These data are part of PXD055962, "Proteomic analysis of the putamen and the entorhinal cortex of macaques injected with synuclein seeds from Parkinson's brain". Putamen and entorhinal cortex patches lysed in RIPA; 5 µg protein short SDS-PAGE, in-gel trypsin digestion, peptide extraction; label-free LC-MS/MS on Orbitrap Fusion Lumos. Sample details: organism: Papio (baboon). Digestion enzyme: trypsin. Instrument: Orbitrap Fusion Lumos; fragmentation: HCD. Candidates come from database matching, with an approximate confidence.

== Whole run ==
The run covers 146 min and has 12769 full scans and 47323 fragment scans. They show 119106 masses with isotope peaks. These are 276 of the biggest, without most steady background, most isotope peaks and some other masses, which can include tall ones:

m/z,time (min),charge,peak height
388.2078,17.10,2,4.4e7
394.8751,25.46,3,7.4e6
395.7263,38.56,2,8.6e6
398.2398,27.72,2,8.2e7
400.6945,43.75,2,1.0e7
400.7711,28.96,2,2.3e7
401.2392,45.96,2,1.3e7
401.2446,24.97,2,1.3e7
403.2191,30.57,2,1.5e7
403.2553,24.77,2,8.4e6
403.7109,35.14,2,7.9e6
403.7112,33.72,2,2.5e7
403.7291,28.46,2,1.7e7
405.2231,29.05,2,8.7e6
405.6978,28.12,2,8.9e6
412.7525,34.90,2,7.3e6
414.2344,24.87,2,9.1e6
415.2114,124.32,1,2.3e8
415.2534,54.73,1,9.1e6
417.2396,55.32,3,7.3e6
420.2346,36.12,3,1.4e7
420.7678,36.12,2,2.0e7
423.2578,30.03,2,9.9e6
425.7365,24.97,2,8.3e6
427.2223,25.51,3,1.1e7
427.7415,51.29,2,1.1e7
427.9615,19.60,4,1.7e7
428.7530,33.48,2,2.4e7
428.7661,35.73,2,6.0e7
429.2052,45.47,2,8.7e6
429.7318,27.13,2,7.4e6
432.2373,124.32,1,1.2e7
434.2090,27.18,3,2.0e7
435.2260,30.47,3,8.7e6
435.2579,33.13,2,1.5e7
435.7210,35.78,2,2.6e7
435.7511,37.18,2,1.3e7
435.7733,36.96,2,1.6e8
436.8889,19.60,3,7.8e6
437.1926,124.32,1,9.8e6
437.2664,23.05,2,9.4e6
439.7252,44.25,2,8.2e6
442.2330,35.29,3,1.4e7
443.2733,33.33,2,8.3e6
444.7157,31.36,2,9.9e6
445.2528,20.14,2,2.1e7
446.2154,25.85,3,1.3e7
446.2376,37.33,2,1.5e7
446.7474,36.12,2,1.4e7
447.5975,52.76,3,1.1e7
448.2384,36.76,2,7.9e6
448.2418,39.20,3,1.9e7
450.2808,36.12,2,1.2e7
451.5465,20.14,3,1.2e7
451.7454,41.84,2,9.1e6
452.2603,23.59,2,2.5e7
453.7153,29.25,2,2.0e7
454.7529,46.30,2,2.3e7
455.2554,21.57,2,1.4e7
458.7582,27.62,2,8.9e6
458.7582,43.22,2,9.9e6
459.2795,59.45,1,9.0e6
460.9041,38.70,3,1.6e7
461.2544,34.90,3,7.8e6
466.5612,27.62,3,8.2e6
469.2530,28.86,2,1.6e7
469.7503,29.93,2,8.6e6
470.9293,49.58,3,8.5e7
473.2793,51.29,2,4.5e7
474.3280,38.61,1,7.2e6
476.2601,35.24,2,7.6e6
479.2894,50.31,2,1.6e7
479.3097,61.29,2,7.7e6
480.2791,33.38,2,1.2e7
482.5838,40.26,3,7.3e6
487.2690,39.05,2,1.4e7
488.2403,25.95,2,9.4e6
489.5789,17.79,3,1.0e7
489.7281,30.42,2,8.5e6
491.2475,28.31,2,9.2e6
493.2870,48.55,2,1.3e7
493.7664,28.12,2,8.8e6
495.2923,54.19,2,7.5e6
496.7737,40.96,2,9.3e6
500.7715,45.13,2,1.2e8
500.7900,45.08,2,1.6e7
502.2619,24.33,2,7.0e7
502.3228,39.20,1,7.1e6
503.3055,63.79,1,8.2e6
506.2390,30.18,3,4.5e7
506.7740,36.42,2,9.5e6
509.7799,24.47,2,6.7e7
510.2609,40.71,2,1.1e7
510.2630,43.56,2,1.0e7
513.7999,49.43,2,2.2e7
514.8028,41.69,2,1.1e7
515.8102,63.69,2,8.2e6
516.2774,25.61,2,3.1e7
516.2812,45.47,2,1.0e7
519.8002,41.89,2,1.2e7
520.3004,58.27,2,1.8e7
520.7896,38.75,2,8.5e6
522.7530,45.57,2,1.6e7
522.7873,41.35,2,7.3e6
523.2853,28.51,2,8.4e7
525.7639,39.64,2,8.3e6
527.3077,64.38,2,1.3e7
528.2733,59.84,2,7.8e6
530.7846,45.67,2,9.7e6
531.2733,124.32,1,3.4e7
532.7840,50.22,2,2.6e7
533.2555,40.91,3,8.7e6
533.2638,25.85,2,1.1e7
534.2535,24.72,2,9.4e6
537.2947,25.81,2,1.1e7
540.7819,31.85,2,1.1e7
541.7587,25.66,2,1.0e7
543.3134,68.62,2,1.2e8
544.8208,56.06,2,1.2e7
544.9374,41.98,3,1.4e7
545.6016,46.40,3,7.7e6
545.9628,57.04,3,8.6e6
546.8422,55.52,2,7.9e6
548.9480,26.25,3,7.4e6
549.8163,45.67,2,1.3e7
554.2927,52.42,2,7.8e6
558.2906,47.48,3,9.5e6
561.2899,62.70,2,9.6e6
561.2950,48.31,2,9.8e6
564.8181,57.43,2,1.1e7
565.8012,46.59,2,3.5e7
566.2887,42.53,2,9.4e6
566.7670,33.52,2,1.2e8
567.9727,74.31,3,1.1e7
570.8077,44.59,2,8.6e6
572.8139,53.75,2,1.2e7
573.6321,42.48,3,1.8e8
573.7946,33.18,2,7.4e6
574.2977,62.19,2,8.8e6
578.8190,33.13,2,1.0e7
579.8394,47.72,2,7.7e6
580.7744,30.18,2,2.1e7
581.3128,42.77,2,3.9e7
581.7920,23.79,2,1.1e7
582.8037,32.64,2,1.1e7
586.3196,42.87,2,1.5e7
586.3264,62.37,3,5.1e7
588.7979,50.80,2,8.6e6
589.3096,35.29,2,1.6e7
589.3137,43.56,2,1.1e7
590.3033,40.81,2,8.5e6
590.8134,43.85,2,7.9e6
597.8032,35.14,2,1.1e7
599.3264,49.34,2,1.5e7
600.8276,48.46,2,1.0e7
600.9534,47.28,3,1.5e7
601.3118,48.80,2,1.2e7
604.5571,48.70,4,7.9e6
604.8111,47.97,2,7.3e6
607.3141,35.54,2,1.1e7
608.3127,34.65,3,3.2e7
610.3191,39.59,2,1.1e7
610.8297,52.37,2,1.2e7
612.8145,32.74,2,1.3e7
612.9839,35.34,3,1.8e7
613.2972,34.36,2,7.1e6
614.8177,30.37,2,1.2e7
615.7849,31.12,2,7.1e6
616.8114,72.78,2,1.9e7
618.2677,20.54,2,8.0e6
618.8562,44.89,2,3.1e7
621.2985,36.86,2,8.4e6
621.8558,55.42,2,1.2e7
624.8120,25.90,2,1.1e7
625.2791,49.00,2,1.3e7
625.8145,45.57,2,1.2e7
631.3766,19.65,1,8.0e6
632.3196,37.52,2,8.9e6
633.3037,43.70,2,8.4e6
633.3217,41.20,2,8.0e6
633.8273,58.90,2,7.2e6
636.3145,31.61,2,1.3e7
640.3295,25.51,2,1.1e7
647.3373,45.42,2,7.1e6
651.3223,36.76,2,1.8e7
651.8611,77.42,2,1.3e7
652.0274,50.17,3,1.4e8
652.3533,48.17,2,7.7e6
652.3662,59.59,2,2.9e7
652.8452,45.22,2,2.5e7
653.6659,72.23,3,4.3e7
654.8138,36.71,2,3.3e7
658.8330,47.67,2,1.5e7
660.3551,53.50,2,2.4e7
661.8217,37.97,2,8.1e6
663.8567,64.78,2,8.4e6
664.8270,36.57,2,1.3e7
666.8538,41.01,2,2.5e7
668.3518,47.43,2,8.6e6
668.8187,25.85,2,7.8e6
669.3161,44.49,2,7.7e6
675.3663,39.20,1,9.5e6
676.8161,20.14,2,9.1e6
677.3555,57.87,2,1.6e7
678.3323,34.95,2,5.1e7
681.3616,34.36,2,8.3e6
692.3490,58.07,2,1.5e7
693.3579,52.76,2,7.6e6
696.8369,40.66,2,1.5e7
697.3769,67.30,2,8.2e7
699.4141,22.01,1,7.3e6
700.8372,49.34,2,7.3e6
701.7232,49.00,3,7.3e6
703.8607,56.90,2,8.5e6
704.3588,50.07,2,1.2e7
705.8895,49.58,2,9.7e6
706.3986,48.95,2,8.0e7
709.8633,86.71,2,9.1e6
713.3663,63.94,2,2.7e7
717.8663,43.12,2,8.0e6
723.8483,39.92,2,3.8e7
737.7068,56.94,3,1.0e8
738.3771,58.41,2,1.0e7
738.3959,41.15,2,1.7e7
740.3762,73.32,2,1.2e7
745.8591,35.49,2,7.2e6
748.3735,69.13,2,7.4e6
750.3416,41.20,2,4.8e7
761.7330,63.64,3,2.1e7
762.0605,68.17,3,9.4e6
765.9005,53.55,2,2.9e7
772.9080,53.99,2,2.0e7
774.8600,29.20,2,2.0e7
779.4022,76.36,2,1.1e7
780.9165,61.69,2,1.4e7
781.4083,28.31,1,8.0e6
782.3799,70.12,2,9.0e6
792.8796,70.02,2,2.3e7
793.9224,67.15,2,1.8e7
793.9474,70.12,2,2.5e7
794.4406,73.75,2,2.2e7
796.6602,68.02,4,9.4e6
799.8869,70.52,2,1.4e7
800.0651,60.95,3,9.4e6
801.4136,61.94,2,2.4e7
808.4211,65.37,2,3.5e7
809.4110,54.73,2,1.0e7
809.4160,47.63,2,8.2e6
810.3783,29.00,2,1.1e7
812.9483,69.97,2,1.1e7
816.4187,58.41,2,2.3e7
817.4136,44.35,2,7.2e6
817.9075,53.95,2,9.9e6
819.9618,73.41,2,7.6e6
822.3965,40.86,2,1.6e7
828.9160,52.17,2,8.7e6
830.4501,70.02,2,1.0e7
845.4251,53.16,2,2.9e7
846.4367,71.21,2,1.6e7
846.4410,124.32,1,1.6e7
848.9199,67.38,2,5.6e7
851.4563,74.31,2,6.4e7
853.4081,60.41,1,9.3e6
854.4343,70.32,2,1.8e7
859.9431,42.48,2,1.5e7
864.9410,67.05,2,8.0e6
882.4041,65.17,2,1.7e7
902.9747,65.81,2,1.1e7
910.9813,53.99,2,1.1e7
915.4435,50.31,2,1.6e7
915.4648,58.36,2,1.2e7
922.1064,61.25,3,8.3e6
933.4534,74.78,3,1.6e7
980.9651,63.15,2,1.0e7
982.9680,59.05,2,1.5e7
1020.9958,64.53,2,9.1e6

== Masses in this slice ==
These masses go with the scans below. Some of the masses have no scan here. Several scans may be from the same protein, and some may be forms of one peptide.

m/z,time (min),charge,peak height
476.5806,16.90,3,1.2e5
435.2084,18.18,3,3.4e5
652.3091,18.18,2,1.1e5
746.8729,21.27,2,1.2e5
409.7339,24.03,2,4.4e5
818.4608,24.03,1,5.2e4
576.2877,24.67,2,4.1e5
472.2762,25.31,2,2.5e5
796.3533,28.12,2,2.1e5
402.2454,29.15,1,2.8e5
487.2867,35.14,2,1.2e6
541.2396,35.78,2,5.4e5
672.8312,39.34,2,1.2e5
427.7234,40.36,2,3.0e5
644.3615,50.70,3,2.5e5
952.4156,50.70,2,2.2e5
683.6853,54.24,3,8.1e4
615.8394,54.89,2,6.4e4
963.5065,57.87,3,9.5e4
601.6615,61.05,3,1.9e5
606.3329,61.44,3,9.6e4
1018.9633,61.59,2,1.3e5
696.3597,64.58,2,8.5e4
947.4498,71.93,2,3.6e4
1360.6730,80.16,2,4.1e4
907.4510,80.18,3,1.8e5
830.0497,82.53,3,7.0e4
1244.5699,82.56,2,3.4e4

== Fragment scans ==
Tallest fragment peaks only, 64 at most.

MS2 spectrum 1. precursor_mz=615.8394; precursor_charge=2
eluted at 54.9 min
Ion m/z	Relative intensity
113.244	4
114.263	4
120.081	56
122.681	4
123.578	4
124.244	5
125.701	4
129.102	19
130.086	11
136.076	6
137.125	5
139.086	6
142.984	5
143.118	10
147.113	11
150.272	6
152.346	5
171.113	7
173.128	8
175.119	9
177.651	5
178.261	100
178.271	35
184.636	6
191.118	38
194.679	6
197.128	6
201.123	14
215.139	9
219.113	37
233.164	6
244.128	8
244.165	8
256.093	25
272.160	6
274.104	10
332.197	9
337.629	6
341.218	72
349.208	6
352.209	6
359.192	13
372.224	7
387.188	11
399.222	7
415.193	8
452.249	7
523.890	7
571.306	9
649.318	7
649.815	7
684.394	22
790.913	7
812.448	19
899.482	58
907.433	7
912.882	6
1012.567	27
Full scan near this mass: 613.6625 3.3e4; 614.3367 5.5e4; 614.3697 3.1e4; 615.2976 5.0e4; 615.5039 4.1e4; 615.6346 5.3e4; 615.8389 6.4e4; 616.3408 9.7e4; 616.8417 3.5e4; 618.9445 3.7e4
Peptide call: FALSQLTEPPK - 99%
From: Glutamate receptor (GRIA1, A0A2I3LRV9, Papio anubis)
Fragment assignments:
120.081: imm(F)
129.102: y1-H2O
130.086: y1-NH3
147.113: y1
173.128: LS-CO internal
191.118: a2
197.128: LT-H2O internal
201.123: LS internal
215.139: LT internal
219.113: b2
244.165: y2
272.160: ALS internal
332.197: b3
341.218: y3
452.249: y4-H2O
571.306: y5
684.394: y6
812.448: y7
899.482: y8
1012.567: y9

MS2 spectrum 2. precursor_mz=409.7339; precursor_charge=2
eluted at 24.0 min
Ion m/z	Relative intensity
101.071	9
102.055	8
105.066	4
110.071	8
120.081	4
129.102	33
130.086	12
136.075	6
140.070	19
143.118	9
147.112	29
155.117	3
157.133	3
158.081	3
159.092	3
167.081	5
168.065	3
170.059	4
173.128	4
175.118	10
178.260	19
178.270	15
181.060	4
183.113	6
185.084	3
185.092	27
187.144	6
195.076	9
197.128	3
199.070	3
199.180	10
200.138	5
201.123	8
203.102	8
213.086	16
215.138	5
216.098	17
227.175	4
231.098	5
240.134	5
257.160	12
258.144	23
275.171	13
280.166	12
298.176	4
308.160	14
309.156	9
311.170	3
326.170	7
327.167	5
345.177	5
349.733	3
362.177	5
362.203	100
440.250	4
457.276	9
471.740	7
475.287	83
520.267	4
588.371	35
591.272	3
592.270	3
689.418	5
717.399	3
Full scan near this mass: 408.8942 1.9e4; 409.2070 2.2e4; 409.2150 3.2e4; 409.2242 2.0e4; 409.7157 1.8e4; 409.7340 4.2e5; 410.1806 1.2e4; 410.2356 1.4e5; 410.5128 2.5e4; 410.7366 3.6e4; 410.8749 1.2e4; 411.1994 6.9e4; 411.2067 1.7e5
Peptide call: ETILSQK - 98%
From: Neuronal pentraxin 1 (NPTX1, A0A8I5R531, Papio anubis)
Fragment assignments:
101.071: imm(Q)
102.055: a1
129.102: y1-H2O
130.086: y1-NH3
147.112: y1
173.128: LS-CO internal
183.113: LS-H2O internal
187.144: TI-CO internal
197.128: TI-H2O internal
199.180: IL-CO internal
201.123: LS internal
203.102: a2
213.086: b2-H2O
215.138: TI internal
216.098: SQ internal
227.175: IL internal
231.098: b2
257.160: y2-H2O
258.144: y2-NH3
275.171: y2
326.170: b3-H2O
345.177: y3-NH3
362.203: y3
457.276: y4-H2O
475.287: y4
588.371: y5
689.418: y6

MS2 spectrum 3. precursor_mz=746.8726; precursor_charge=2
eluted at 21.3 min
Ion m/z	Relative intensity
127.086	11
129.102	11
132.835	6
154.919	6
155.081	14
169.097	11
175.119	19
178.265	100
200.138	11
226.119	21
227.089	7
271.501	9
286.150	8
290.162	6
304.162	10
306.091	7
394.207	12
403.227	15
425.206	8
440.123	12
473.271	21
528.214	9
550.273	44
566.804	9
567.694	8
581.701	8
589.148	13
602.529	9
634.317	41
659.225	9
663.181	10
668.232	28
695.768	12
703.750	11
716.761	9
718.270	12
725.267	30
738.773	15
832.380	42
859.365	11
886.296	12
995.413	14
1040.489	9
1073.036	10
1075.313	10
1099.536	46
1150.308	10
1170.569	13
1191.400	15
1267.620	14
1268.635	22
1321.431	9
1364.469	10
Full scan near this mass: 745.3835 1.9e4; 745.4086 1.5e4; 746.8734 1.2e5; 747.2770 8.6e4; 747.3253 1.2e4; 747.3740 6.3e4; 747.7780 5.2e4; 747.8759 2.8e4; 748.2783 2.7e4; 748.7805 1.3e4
Peptide call: GPAPAPQQGSEPQTK - 90%
From: Rab-like protein 6 (RABL6, A0A096NRR1, Papio anubis)
Fragment assignments:
127.086: a2
129.102: y1-H2O
155.081: b2
226.119: b3
394.207: b5
473.271: y4
550.273: y10++
634.317: y12++
1099.536: y10
1170.569: y11
1267.620: y12

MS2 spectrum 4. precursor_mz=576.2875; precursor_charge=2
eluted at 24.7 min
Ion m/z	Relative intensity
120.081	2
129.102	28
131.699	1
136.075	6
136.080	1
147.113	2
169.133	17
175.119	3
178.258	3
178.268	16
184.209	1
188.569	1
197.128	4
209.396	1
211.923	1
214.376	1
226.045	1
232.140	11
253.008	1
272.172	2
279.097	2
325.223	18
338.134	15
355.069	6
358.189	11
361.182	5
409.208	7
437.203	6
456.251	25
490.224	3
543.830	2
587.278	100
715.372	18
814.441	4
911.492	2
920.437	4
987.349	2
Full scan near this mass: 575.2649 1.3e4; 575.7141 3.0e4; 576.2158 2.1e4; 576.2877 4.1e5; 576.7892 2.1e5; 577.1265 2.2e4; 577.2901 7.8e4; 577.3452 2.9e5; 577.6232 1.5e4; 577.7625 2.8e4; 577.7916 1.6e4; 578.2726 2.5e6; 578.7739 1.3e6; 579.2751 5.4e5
Peptide call: (pyro)-QEPVKPEEGR - 99%
From: Ras homolog family member A (RHOA, A0A8I5NRY2, Papio anubis)
Fragment assignments:
169.133: PV-CO internal
175.119: y1
197.128: PV internal
232.140: y2
325.223: PVK internal
338.134: b3
358.189: y6++
361.182: y3
409.208: a4
437.203: b4
456.251: y8++
490.224: y4
587.278: y5
715.372: y6
814.441: y7
911.492: y8
920.437: b8

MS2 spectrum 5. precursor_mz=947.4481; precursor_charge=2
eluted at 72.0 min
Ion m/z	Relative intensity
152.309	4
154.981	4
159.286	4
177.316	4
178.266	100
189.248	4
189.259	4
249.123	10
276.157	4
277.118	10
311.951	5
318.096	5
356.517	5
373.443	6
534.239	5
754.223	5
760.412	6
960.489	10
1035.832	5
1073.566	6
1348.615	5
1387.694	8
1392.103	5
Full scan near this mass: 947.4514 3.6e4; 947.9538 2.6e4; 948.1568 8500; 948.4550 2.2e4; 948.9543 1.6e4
Peptide call: FEETGQELAELLEEEK - 90%
From: ADP-ribosylation factor-like protein 3 (ARL3, A0A2I3NGP0, Papio anubis)
Fragment assignments:
249.123: a2
276.157: y2
277.118: b2
534.239: y4
760.412: y6
960.489: y8
1073.566: y9
1387.694: y12

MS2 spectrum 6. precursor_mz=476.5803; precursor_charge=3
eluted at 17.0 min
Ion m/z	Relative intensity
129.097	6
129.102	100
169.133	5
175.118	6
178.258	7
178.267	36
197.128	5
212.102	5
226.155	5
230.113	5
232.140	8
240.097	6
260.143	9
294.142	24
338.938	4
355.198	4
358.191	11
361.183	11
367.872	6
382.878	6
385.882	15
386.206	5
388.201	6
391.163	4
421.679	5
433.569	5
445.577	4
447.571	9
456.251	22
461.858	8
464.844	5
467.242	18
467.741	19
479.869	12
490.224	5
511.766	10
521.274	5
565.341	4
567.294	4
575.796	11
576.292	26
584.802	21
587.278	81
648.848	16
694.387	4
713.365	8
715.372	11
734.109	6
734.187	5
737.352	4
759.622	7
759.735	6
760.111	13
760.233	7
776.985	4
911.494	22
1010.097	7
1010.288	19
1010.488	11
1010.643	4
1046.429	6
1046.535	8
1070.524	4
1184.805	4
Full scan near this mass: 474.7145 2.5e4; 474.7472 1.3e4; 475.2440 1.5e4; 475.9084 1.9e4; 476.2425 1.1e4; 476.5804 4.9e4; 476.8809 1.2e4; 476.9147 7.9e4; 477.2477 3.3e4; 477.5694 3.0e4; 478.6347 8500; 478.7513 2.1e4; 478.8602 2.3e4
Against scan 4, this peptide measures about 276.16 Da heavier. Recurring here: that scan's y2, y3, y4, y5, y6, y6++, y8 and y8++. Moved by the same mass: that scan's b4 to 713.365 (b6 here).
Peptide call: MKQEPVKPEEGR - 99%
From: Ras homolog family member A (RHOA, A0A8I5NRY2, Papio anubis)
Fragment assignments:
169.133: PV-CO internal
175.118: y1
197.128: PV internal
226.155: KP internal
232.140: y2
260.143: b2
294.142: y5++
355.198: KPE internal
358.191: y6++
361.183: y3
386.206: KQE internal
388.201: b3
456.251: y8++
490.224: y4
511.766: y9-H2O++
575.796: y10-H2O++
576.292: y10-NH3++
584.802: y10++
587.278: y5
648.848: y11++
713.365: b6
715.372: y6
911.494: y8

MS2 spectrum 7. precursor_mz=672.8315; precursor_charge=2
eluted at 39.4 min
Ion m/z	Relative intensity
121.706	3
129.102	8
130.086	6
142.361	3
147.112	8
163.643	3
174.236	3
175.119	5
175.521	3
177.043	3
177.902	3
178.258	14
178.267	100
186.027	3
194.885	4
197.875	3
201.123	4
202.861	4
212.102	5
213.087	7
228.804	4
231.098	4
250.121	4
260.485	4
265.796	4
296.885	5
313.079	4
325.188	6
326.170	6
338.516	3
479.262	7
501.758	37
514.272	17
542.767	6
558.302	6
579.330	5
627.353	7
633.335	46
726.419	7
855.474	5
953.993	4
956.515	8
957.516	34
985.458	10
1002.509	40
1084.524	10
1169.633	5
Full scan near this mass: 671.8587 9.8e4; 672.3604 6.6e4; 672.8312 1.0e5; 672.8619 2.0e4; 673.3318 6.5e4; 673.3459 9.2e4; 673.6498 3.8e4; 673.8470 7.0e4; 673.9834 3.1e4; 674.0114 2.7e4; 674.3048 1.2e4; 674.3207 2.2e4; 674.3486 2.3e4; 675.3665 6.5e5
Peptide call: AGEMTEVLPNQR - 90%
From: SEC14 like lipid binding 2 (SEC14L2, A0A8I5NNI2, Papio anubis)
Fragment assignments:
175.119: y1
514.272: y4
627.353: y5
726.419: y6
855.474: y7
956.515: y8

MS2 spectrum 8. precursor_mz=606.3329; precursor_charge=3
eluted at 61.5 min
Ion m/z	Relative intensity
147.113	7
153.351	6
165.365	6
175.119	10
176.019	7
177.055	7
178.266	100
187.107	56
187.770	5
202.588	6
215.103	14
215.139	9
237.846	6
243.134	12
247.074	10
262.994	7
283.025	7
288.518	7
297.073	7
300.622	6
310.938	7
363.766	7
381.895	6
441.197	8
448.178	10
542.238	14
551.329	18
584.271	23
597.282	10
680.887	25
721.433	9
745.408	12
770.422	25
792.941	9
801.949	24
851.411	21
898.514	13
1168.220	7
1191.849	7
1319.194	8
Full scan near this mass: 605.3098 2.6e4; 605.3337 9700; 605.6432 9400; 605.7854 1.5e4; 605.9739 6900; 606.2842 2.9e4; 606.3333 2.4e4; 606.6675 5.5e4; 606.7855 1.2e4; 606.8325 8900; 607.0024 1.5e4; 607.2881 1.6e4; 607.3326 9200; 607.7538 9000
Peptide call: DVLETFTIKPC(pam)PAAIK - 35%; or something unlisted - 65%
From: Tetraspanin (CD9, A0A2I3N1K6, Papio anubis), if the peptide is right
Fragment assignments:
147.113: y1
187.107: a2
215.103: b2
680.887: y12++
745.408: y13++
770.422: y7
792.941: y14-H2O++
801.949: y14++
898.514: y8

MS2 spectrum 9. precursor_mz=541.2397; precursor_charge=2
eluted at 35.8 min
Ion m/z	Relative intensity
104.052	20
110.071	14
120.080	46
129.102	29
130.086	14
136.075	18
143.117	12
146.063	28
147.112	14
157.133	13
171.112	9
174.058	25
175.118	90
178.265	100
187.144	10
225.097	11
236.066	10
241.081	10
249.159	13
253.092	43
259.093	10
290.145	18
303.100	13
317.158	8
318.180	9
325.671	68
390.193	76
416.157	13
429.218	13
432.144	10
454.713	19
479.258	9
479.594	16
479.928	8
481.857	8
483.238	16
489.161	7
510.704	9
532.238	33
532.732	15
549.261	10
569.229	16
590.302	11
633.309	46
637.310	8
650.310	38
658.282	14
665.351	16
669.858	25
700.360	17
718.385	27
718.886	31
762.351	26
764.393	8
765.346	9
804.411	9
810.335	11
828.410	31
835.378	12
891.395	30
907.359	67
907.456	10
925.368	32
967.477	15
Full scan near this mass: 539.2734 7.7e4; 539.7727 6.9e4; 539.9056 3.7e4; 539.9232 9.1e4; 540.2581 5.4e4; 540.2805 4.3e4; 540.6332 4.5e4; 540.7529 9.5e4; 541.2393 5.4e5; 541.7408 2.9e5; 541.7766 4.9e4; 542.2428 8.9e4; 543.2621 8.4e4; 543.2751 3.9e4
Peptide call: (ac)-MEEGFRDR - 99%
From: Synaptic vesicle glycoprotein 2A (SV2A, A0A096NYL0, Papio anubis)
Fragment assignments:
104.052: imm(M)
120.080: imm(F)
146.063: a1
174.058: b1
175.118: y1
241.081: EE-H2O internal
259.093: EE internal
290.145: y2
303.100: b2
317.158: y5-NH3++
325.671: y5++
390.193: y6++
429.218: y3-NH3
432.144: b3
454.713: y7++
489.161: b4
532.238: precursor-H2O++
633.309: y5-NH3
762.351: y6-NH3
891.395: y7-NH3
907.359: b7
Likely co-fragmented peptide: DHYLEFEK [z=2] - y1 147.112, b2 253.092, b3 416.157, b5 658.282, y5 665.351, y6 828.410

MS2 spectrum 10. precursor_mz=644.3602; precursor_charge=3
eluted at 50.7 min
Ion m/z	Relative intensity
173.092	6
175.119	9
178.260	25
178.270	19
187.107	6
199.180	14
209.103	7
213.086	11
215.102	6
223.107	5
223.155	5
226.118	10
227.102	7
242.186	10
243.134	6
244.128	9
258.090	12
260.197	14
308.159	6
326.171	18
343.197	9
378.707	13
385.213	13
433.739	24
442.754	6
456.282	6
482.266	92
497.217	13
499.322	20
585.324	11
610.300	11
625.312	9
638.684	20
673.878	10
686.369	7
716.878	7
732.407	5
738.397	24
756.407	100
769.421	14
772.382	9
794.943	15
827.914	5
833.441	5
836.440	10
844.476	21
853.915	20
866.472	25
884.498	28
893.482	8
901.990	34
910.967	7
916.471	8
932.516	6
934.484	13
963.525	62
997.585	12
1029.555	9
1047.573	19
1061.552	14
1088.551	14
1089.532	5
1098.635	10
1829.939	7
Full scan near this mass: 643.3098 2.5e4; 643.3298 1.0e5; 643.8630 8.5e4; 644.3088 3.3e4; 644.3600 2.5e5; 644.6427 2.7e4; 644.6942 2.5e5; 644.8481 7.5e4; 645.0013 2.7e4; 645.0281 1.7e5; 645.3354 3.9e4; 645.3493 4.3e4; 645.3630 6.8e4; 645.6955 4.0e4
Peptide call: KDVLETFTIKPC(cam)PAAIK - 99%
From: Tetraspanin (CD9, A0A2I3N1K6, Papio anubis)
Fragment assignments:
187.107: DV-CO internal
215.102: DV internal
226.118: b2-H2O
227.102: b2-NH3
242.186: y2-H2O
243.134: LE internal
244.128: b2
258.090: PC(cam) internal
260.197: y2
326.171: b3-NH3
343.197: b3
378.707: y7++
442.754: y8++
456.282: b4
497.217: PC(cam)PAA internal
499.322: y5
585.324: b5
610.300: PC(cam)PAAI internal
638.684: precursor-NH3+++
673.878: y12++
686.369: b6
716.878: b12++
738.397: y13++
756.407: y7
794.943: y14++
833.441: b7
836.440: b15++
844.476: y15++
884.498: y8
893.482: y16-NH3++
901.990: y16++
916.471: b8-H2O
934.484: b8
997.585: y9
1029.555: b9-H2O
1047.573: b9
1098.635: y10

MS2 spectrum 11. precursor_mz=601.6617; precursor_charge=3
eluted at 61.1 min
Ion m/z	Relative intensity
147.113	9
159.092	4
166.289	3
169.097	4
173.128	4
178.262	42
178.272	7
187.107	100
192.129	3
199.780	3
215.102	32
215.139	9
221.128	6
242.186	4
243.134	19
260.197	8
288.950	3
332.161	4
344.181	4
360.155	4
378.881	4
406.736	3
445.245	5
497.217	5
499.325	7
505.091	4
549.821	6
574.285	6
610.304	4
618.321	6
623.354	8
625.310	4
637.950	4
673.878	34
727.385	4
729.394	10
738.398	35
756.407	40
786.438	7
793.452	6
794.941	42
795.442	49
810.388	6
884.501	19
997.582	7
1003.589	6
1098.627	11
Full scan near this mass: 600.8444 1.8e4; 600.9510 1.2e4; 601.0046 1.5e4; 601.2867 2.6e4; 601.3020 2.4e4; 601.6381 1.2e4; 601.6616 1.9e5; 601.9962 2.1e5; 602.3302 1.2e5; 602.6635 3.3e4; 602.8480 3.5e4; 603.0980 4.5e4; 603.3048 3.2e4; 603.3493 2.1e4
Relative to scan 10, the neutral mass is about 128.10 Da lighter. The peaks in common include scan 10's y5, y7, y8, y9, y10, y12++, y13++ and y14++. Shifted by that mass: scan 10's b3 to 215.102 (b2 here).
Peptide call: DVLETFTIKPC(cam)PAAIK - 99%
From: Tetraspanin (CD9, A0A2I3N1K6, Papio anubis)
Fragment assignments:
147.113: y1
169.097: PA internal
187.107: a2
215.102: b2
215.139: TI internal
242.186: y2-H2O
243.134: LE internal
260.197: y2
344.181: LET internal
497.217: PC(cam)PAA internal
499.325: y5
549.821: y10++
610.304: PC(cam)PAAI internal
623.354: y11++
673.878: y12++
729.394: y13-H2O++
738.398: y13++
756.407: y7
794.941: y14++
795.442: y14++ 13C
884.501: y8
997.582: y9
1098.627: y10

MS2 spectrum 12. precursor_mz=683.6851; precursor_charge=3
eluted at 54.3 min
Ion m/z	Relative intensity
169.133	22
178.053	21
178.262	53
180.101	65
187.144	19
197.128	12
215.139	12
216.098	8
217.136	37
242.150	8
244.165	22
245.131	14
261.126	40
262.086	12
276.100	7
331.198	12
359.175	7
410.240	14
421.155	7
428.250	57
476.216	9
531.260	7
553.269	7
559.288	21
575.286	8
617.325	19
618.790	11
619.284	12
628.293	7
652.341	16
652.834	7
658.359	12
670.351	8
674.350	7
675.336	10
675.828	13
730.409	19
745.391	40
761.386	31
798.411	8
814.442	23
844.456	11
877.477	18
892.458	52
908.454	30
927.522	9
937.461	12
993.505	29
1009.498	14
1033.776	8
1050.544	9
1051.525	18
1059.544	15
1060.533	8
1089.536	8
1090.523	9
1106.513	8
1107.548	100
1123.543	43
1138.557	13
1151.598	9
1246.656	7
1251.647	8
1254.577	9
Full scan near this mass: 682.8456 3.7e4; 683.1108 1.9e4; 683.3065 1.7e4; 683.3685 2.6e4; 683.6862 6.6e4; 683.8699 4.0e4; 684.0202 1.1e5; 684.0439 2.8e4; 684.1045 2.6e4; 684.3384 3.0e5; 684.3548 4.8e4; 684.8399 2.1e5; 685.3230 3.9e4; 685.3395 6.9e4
Peptide call: GKENQLQLSC(pam)FINQEVK - 40%; or something unlisted - 60%
From: Ubiquitin carboxyl-terminal hydrolase (USP14, A0A8I5NBP1, Papio anubis), if the peptide is right
Fragment assignments:
617.325: y5
652.341: b6-H2O
670.351: b6
730.409: y6
798.411: b7
877.477: y7
1051.525: y8
1138.557: y9
1251.647: y10

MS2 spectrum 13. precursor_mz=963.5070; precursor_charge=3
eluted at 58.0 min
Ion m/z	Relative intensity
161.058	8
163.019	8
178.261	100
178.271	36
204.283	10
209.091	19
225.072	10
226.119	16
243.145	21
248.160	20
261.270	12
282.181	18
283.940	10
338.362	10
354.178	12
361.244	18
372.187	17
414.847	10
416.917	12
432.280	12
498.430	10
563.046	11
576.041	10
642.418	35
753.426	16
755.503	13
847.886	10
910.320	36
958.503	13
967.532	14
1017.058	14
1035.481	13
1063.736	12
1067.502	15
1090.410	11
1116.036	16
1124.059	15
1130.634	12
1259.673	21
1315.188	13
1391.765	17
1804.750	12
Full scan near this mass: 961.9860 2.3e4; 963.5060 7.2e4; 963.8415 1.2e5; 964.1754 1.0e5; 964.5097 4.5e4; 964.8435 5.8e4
Peptide call: NKEEENLVSNNILHNQQELPIALTK - 90%
From: Reticulon (RTN4, A0A096N0R3, Papio anubis)
Fragment assignments:
226.119: b2-NH3
243.145: b2
248.160: y2
282.181: PIA internal
354.178: b3-H2O
361.244: y3
372.187: b3
432.280: y4
642.418: y6
755.503: y7
958.503: y17-NH3++
1067.502: b18++
1124.059: b19++
1315.188: y23-NH3++
1391.765: y12

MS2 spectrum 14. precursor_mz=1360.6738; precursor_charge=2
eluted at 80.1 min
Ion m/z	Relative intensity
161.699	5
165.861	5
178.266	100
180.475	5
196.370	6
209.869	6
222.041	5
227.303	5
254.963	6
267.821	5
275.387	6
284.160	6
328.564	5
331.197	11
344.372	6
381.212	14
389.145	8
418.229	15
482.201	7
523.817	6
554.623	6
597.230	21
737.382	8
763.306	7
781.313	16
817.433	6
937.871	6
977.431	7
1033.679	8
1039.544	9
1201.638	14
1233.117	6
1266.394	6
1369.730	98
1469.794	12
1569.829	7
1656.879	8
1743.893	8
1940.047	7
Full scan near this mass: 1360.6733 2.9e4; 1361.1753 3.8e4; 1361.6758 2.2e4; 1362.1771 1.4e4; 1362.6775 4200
Peptide call: (pyro)-QPSWDPSPVSSTVPAPSSLSAAAVSPSK - 90%
From: Reticulon (RTN4, A0A096N0R3, Papio anubis)
Fragment assignments:
284.160: SPV internal
331.197: y3
381.212: PSPV internal
389.145: SWD internal
418.229: y4
482.201: b4
597.230: b5
763.306: b7-H2O
781.313: b7
817.433: y9
977.431: b9
1201.638: y13
1369.730: y15
1569.829: y17
1656.879: y18
1743.893: y19
1940.047: y21

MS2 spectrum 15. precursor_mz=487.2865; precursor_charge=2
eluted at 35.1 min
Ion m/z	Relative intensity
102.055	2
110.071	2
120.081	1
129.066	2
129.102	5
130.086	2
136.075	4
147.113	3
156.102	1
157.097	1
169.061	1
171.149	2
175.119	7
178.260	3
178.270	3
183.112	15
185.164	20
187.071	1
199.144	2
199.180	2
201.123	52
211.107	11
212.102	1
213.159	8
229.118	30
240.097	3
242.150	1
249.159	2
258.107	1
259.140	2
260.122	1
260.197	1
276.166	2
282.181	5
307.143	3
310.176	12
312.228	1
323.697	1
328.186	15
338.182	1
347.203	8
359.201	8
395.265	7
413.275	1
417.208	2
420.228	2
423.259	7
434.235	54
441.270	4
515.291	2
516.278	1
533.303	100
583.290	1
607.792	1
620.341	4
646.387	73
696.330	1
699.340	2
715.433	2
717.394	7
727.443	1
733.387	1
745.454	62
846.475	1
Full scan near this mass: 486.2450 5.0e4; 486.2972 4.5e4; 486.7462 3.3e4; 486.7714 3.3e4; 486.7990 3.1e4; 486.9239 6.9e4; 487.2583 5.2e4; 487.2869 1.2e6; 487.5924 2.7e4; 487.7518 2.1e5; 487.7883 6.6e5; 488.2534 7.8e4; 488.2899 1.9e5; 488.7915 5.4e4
Peptide call: EVVIVSATR - 99%
From: Acetyl-CoA acetyltransferase, mitochondrial (ACAT1, A0A096MZB0, Papio anubis)
Fragment assignments:
102.055: a1
171.149: VV-CO internal
175.119: y1
185.164: VI-CO internal
199.144: VV internal
201.123: a2
211.107: b2-H2O
213.159: VI internal
229.118: b2
259.140: y2-NH3
260.122: SAT internal
276.166: y2
310.176: b3-H2O
312.228: VVI internal
323.697: y6++
328.186: b3
347.203: y3
413.275: a4
417.208: y4-NH3
423.259: b4-H2O
434.235: y4
441.270: b4
515.291: y5-H2O
516.278: y5-NH3
533.303: y5
646.387: y6
727.443: y7-H2O
745.454: y7
Likely co-fragmented peptide: EGAPSLLC(cam)K [z=2] - y1 147.113, b2 187.071, b3 258.107, y2 307.143, y3 420.228, y5 620.341, y6 717.394

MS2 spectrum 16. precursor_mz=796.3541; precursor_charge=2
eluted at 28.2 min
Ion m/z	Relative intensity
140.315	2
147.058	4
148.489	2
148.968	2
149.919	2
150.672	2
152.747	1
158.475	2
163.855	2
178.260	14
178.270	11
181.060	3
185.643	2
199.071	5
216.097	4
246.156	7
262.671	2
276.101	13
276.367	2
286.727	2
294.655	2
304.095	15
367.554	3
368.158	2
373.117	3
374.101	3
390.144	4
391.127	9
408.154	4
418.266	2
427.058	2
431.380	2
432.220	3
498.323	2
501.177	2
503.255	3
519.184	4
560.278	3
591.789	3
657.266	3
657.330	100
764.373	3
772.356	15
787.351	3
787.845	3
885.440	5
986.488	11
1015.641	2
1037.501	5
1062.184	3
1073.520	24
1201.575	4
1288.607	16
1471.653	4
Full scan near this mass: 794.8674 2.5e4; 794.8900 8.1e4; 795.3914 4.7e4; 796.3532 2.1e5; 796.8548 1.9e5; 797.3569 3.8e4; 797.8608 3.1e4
Peptide call: C(cam)E(me)SQSTLDPGAGEAR - 90%
From: Neuronal pentraxin 1 (NPTX1, A0A8I5R531, Papio anubis)
Fragment assignments:
216.097: SQ internal
246.156: y2
276.101: a2
304.095: b2
373.117: b3-H2O
391.127: b3
432.220: y4
501.177: b4-H2O
503.255: y5
519.184: b4
560.278: y6
657.330: y7
772.356: y8
787.351: precursor-H2O++
787.845: precursor-NH3++
885.440: y9
986.488: y10
1073.520: y11
1201.575: y12
1288.607: y13

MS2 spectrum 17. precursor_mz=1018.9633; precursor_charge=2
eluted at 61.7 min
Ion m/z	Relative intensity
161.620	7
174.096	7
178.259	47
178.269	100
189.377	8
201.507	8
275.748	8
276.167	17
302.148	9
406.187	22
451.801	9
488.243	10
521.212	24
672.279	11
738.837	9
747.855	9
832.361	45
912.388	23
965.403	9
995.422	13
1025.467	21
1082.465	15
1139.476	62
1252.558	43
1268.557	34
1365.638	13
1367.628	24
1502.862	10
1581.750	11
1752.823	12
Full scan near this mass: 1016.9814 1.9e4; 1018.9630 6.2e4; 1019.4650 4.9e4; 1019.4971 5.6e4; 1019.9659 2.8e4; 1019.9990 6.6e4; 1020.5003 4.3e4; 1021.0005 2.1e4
Peptide call: LDQEDALLGSYPVDDGC(cam)R(me) - 30%; or LDQEDALLGSYPVDD(me)GC(cam)R - 10%; or something unlisted - 60%
Same sequence; the site is what is uncertain.
From: Tubulin-folding cofactor B (TBCB, A0A8I5N8I9, Papio anubis), if the peptide is right
Fragment assignments, taking the likeliest candidate:
406.187: y3
521.212: y4
672.279: b6
832.361: y7
995.422: y8
1025.467: b10-NH3
1082.465: y9
1139.476: y10
1252.558: y11
1365.638: y12

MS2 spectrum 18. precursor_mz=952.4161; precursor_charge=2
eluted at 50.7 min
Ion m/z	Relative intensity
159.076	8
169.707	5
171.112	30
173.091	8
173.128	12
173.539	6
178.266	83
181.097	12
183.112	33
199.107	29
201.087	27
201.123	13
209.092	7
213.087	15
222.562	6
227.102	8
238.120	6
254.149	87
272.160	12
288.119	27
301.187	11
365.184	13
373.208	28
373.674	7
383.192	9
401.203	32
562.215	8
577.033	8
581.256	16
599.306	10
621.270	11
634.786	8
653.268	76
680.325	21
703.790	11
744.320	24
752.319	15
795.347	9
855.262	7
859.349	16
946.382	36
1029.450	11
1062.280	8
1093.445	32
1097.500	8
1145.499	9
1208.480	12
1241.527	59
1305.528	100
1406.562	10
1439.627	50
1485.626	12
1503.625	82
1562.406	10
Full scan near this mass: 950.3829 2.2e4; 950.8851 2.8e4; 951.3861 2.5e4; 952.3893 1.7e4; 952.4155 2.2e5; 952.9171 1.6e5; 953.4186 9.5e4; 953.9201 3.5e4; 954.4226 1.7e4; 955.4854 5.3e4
Peptide call: LSAEPTPDFSDYSEM(ox)AK - 99%
From: Reticulon (RTN4, A0A096N0R3, Papio anubis)
Fragment assignments:
159.076: SA internal
171.112: PT-CO internal
173.091: AE-CO internal
173.128: a2
181.097: PT-H2O internal
183.112: b2-H2O
199.107: PT internal
201.087: AE internal
201.123: b2
209.092: EP-H2O internal
213.087: PD internal
227.102: EP internal
254.149: b3-H2O
272.160: b3
288.119: SAE internal
301.187: y3-CH4SO
365.184: y3
373.208: a4
383.192: b4-H2O
401.203: b4
562.215: PDFSD internal
581.256: y5
599.306: b6
621.270: y11-CH4SO++
653.268: y11++
680.325: y6-CH4SO
703.790: y12++
744.320: y6
752.319: y13++
795.347: y7-CH4SO
859.349: y7
946.382: y8
1029.450: y9-CH4SO
1093.445: y9
1208.480: y10
1241.527: y11-CH4SO
1305.528: y11
1406.562: y12
1439.627: y13-CH4SO
1485.626: y13-H2O
1503.625: y13

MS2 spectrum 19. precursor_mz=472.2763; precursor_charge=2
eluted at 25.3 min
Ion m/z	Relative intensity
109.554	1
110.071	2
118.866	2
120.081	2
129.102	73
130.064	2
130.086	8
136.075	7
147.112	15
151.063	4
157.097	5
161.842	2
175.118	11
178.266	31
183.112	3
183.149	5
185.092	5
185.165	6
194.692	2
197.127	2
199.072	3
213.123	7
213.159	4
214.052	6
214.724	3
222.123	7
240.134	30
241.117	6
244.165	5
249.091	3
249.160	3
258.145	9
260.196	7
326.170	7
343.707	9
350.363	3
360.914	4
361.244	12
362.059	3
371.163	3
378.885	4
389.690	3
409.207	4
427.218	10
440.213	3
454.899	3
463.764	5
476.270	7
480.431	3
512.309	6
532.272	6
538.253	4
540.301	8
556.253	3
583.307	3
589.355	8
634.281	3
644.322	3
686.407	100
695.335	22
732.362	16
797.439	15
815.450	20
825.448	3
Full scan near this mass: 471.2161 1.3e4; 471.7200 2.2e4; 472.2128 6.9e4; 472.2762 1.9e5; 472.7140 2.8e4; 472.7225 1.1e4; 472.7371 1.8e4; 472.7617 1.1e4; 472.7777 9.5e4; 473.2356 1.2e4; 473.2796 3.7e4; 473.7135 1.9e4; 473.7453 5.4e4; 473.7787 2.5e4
Peptide call: KEPLDTLK - 99%
From: Mitochondrial amidoxime reducing component 2 (MTARC2, A0A096MMN6, Papio anubis)
Fragment assignments:
129.102: y1-H2O
130.086: y1-NH3
147.112: y1
240.134: b2-H2O
241.117: b2-NH3
258.145: b2
260.196: y2
326.170: PLD internal
343.707: y6++
361.244: y3
427.218: PLDT internal
463.764: precursor-NH3++
476.270: y4
540.301: PLDTL internal
583.307: b5
589.355: y5
686.407: y6
797.439: b7
815.450: y7

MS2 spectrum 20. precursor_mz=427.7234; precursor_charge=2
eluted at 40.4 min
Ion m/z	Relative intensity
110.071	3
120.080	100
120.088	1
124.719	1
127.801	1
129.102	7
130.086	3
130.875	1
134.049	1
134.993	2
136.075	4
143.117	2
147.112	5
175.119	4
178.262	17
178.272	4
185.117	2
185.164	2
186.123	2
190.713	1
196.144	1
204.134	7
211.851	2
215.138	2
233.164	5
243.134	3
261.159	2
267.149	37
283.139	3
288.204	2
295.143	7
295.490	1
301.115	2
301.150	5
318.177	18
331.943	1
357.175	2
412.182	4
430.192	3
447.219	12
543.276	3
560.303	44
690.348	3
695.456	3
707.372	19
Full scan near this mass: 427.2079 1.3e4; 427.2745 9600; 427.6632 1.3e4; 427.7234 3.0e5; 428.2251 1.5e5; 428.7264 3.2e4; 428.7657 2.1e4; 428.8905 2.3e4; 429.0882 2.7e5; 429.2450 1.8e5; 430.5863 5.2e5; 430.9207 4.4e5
Peptide call: FFLENGK - 99%
From: Synaptic vesicle glycoprotein 2A (SV2A, A0A096NYL0, Papio anubis)
Fragment assignments:
120.080: imm(F)
129.102: y1-H2O
130.086: y1-NH3
147.112: y1
186.123: y2-H2O
204.134: y2
215.138: LE-CO internal
233.164: FL-CO internal
243.134: LE internal
261.159: FL internal
267.149: a2
295.143: b2
301.115: ENG internal
301.150: y3-NH3
318.177: y3
357.175: LEN internal
430.192: y4-NH3
447.219: y4
543.276: y5-NH3
560.303: y5
690.348: y6-NH3
707.372: y6

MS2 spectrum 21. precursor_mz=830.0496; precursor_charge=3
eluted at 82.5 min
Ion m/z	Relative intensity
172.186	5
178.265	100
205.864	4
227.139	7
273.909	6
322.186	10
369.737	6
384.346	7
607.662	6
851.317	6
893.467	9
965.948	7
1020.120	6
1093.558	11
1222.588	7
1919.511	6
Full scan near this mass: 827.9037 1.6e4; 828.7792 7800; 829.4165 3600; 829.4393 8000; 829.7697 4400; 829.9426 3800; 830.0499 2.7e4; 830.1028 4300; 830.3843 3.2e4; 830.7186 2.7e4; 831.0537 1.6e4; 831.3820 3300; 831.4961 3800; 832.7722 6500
Peptide call: (ac)-ALSDEPAAGGPEEEAEEETLVFR - 90%
From: Tubulin-specific chaperone D (TBCD, A0A096NTQ7, Papio anubis)
Fragment assignments:
227.139: b2
322.186: y2
893.467: y7
965.948: y18++
1093.558: y9
1222.588: y10

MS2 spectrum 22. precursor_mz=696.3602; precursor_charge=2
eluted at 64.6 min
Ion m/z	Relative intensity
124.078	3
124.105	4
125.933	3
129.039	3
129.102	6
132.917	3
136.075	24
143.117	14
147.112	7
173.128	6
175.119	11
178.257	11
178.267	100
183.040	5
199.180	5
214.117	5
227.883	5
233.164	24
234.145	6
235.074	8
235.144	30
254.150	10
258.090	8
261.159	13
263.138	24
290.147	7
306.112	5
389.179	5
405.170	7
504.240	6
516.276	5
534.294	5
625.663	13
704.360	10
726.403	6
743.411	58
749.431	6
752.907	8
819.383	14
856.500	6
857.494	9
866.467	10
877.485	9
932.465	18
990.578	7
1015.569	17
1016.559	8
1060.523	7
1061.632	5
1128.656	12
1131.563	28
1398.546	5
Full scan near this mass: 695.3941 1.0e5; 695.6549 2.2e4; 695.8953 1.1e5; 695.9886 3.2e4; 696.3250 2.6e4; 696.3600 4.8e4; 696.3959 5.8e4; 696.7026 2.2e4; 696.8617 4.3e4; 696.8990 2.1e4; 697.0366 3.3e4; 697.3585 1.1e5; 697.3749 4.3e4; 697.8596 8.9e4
Peptide call: IFAQLDSIVDDR - 99%
From: L-gulonate 3-dehydrogenase (CRYL1, A0A2I3MM22, Papio anubis)
Fragment assignments:
175.119: y1
233.164: a2
261.159: b2
290.147: y2
405.170: y3
504.240: y4
704.360: y6
819.383: y7
932.465: y8
1060.523: y9
1131.563: y10

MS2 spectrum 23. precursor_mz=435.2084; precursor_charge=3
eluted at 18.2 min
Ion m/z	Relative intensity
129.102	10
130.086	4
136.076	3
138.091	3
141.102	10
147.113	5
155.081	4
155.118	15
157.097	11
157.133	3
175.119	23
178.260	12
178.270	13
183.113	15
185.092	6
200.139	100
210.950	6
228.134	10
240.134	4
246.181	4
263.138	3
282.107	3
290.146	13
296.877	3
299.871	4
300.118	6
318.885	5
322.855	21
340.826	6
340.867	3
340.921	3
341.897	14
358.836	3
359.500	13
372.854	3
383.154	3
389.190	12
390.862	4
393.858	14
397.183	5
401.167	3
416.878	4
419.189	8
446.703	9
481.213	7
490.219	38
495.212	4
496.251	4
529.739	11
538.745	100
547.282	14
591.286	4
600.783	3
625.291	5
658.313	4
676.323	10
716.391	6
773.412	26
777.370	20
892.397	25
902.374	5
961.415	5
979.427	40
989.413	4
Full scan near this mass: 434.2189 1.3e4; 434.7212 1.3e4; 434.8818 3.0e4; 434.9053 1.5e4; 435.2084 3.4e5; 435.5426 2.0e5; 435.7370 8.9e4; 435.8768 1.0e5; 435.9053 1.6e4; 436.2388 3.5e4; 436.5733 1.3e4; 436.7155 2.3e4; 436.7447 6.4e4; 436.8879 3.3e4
Peptide call: NLPSDTEKEDR - 99%
From: Reticulon (RTN4, A0A096N0R3, Papio anubis)
Fragment assignments:
157.097: PS-CO internal
175.119: y1
185.092: PS internal
200.139: a2
228.134: b2
282.107: PSD-H2O internal
290.146: y2
300.118: PSD internal
359.500: y9+++
389.190: y6++
401.167: PSDT internal
419.189: y3
446.703: y7++
481.213: y8-H2O++
490.219: y8++
529.739: y9-H2O++
538.745: y9++
547.282: y4
658.313: y5-H2O
676.323: y5
777.370: y6
892.397: y7
961.415: y8-H2O
979.427: y8

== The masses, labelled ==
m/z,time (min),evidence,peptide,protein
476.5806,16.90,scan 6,MKQEPVKPEEGR,RHOA
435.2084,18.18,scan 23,NLPSDTEKEDR,RTN4
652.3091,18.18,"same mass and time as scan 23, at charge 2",NLPSDTEKEDR,RTN4
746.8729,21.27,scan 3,GPAPAPQQGSEPQTK,RABL6
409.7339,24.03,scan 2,ETILSQK,NPTX1
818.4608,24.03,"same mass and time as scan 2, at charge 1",ETILSQK,NPTX1
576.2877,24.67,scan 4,(pyro)-QEPVKPEEGR,RHOA
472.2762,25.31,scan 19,KEPLDTLK,MTARC2
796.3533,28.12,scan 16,C(cam)E(me)SQSTLDPGAGEAR,NPTX1
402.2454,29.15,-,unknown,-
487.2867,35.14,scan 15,EVVIVSATR,ACAT1
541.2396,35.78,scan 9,(ac)-MEEGFRDR,SV2A
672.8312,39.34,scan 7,AGEMTEVLPNQR,SEC14L2
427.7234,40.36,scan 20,FFLENGK,SV2A
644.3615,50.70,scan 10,KDVLETFTIKPC(cam)PAAIK,CD9
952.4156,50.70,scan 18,LSAEPTPDFSDYSEM(ox)AK,RTN4
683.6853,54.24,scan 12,GKENQLQLSC(pam)FINQEVK (only a guess),"USP14, if the peptide is right"
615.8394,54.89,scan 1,FALSQLTEPPK,GRIA1
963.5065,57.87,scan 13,NKEEENLVSNNILHNQQELPIALTK,RTN4
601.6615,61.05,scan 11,DVLETFTIKPC(cam)PAAIK,CD9
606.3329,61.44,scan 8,DVLETFTIKPC(pam)PAAIK (only a guess),"CD9, if the peptide is right"
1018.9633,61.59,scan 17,LDQEDALLGSYPVDDGC(cam)R(me) (only a guess),"TBCB, if the peptide is right"
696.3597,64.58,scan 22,IFAQLDSIVDDR,CRYL1
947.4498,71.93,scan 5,FEETGQELAELLEEEK,ARL3
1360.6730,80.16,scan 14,(pyro)-QPSWDPSPVSSTVPAPSSLSAAAVSPSK,RTN4
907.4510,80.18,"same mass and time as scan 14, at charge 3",(pyro)-QPSWDPSPVSSTVPAPSSLSAAAVSPSK,RTN4
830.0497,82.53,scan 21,(ac)-ALSDEPAAGGPEEEAEEETLVFR,TBCD
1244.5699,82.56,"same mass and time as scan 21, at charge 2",(ac)-ALSDEPAAGGPEEEAEEETLVFR,TBCD

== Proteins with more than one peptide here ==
- Scans 2 and 16: 2 peptides of Neuronal pentraxin 1 (NPTX1, A0A8I5R531, Papio anubis). These scans cover residues 70-76 and 89-103 of its 432 residues.
- Scans 4 and 6: 2 peptides of Ras homolog family member A (RHOA, A0A8I5NRY2, Papio anubis). These scans cover residues 150-161 of its 209 residues.
- Scans 9 and 20: 2 peptides of Synaptic vesicle glycoprotein 2A (SV2A, A0A096NYL0, Papio anubis). These scans cover residues 1-8 and 360-366 of its 742 residues.
- Scans 10 and 11: 2 peptides of Tetraspanin (CD9, A0A2I3N1K6, Papio anubis). These scans cover residues 193-209 of its 251 residues. Scan 8 may belong here too.
- Scans 13, 14, 18 and 23: 4 peptides of Reticulon (RTN4, A0A096N0R3, Papio anubis). These scans cover residues 106-133, 329-353, 709-725 and 982-992 of its 1194 residues.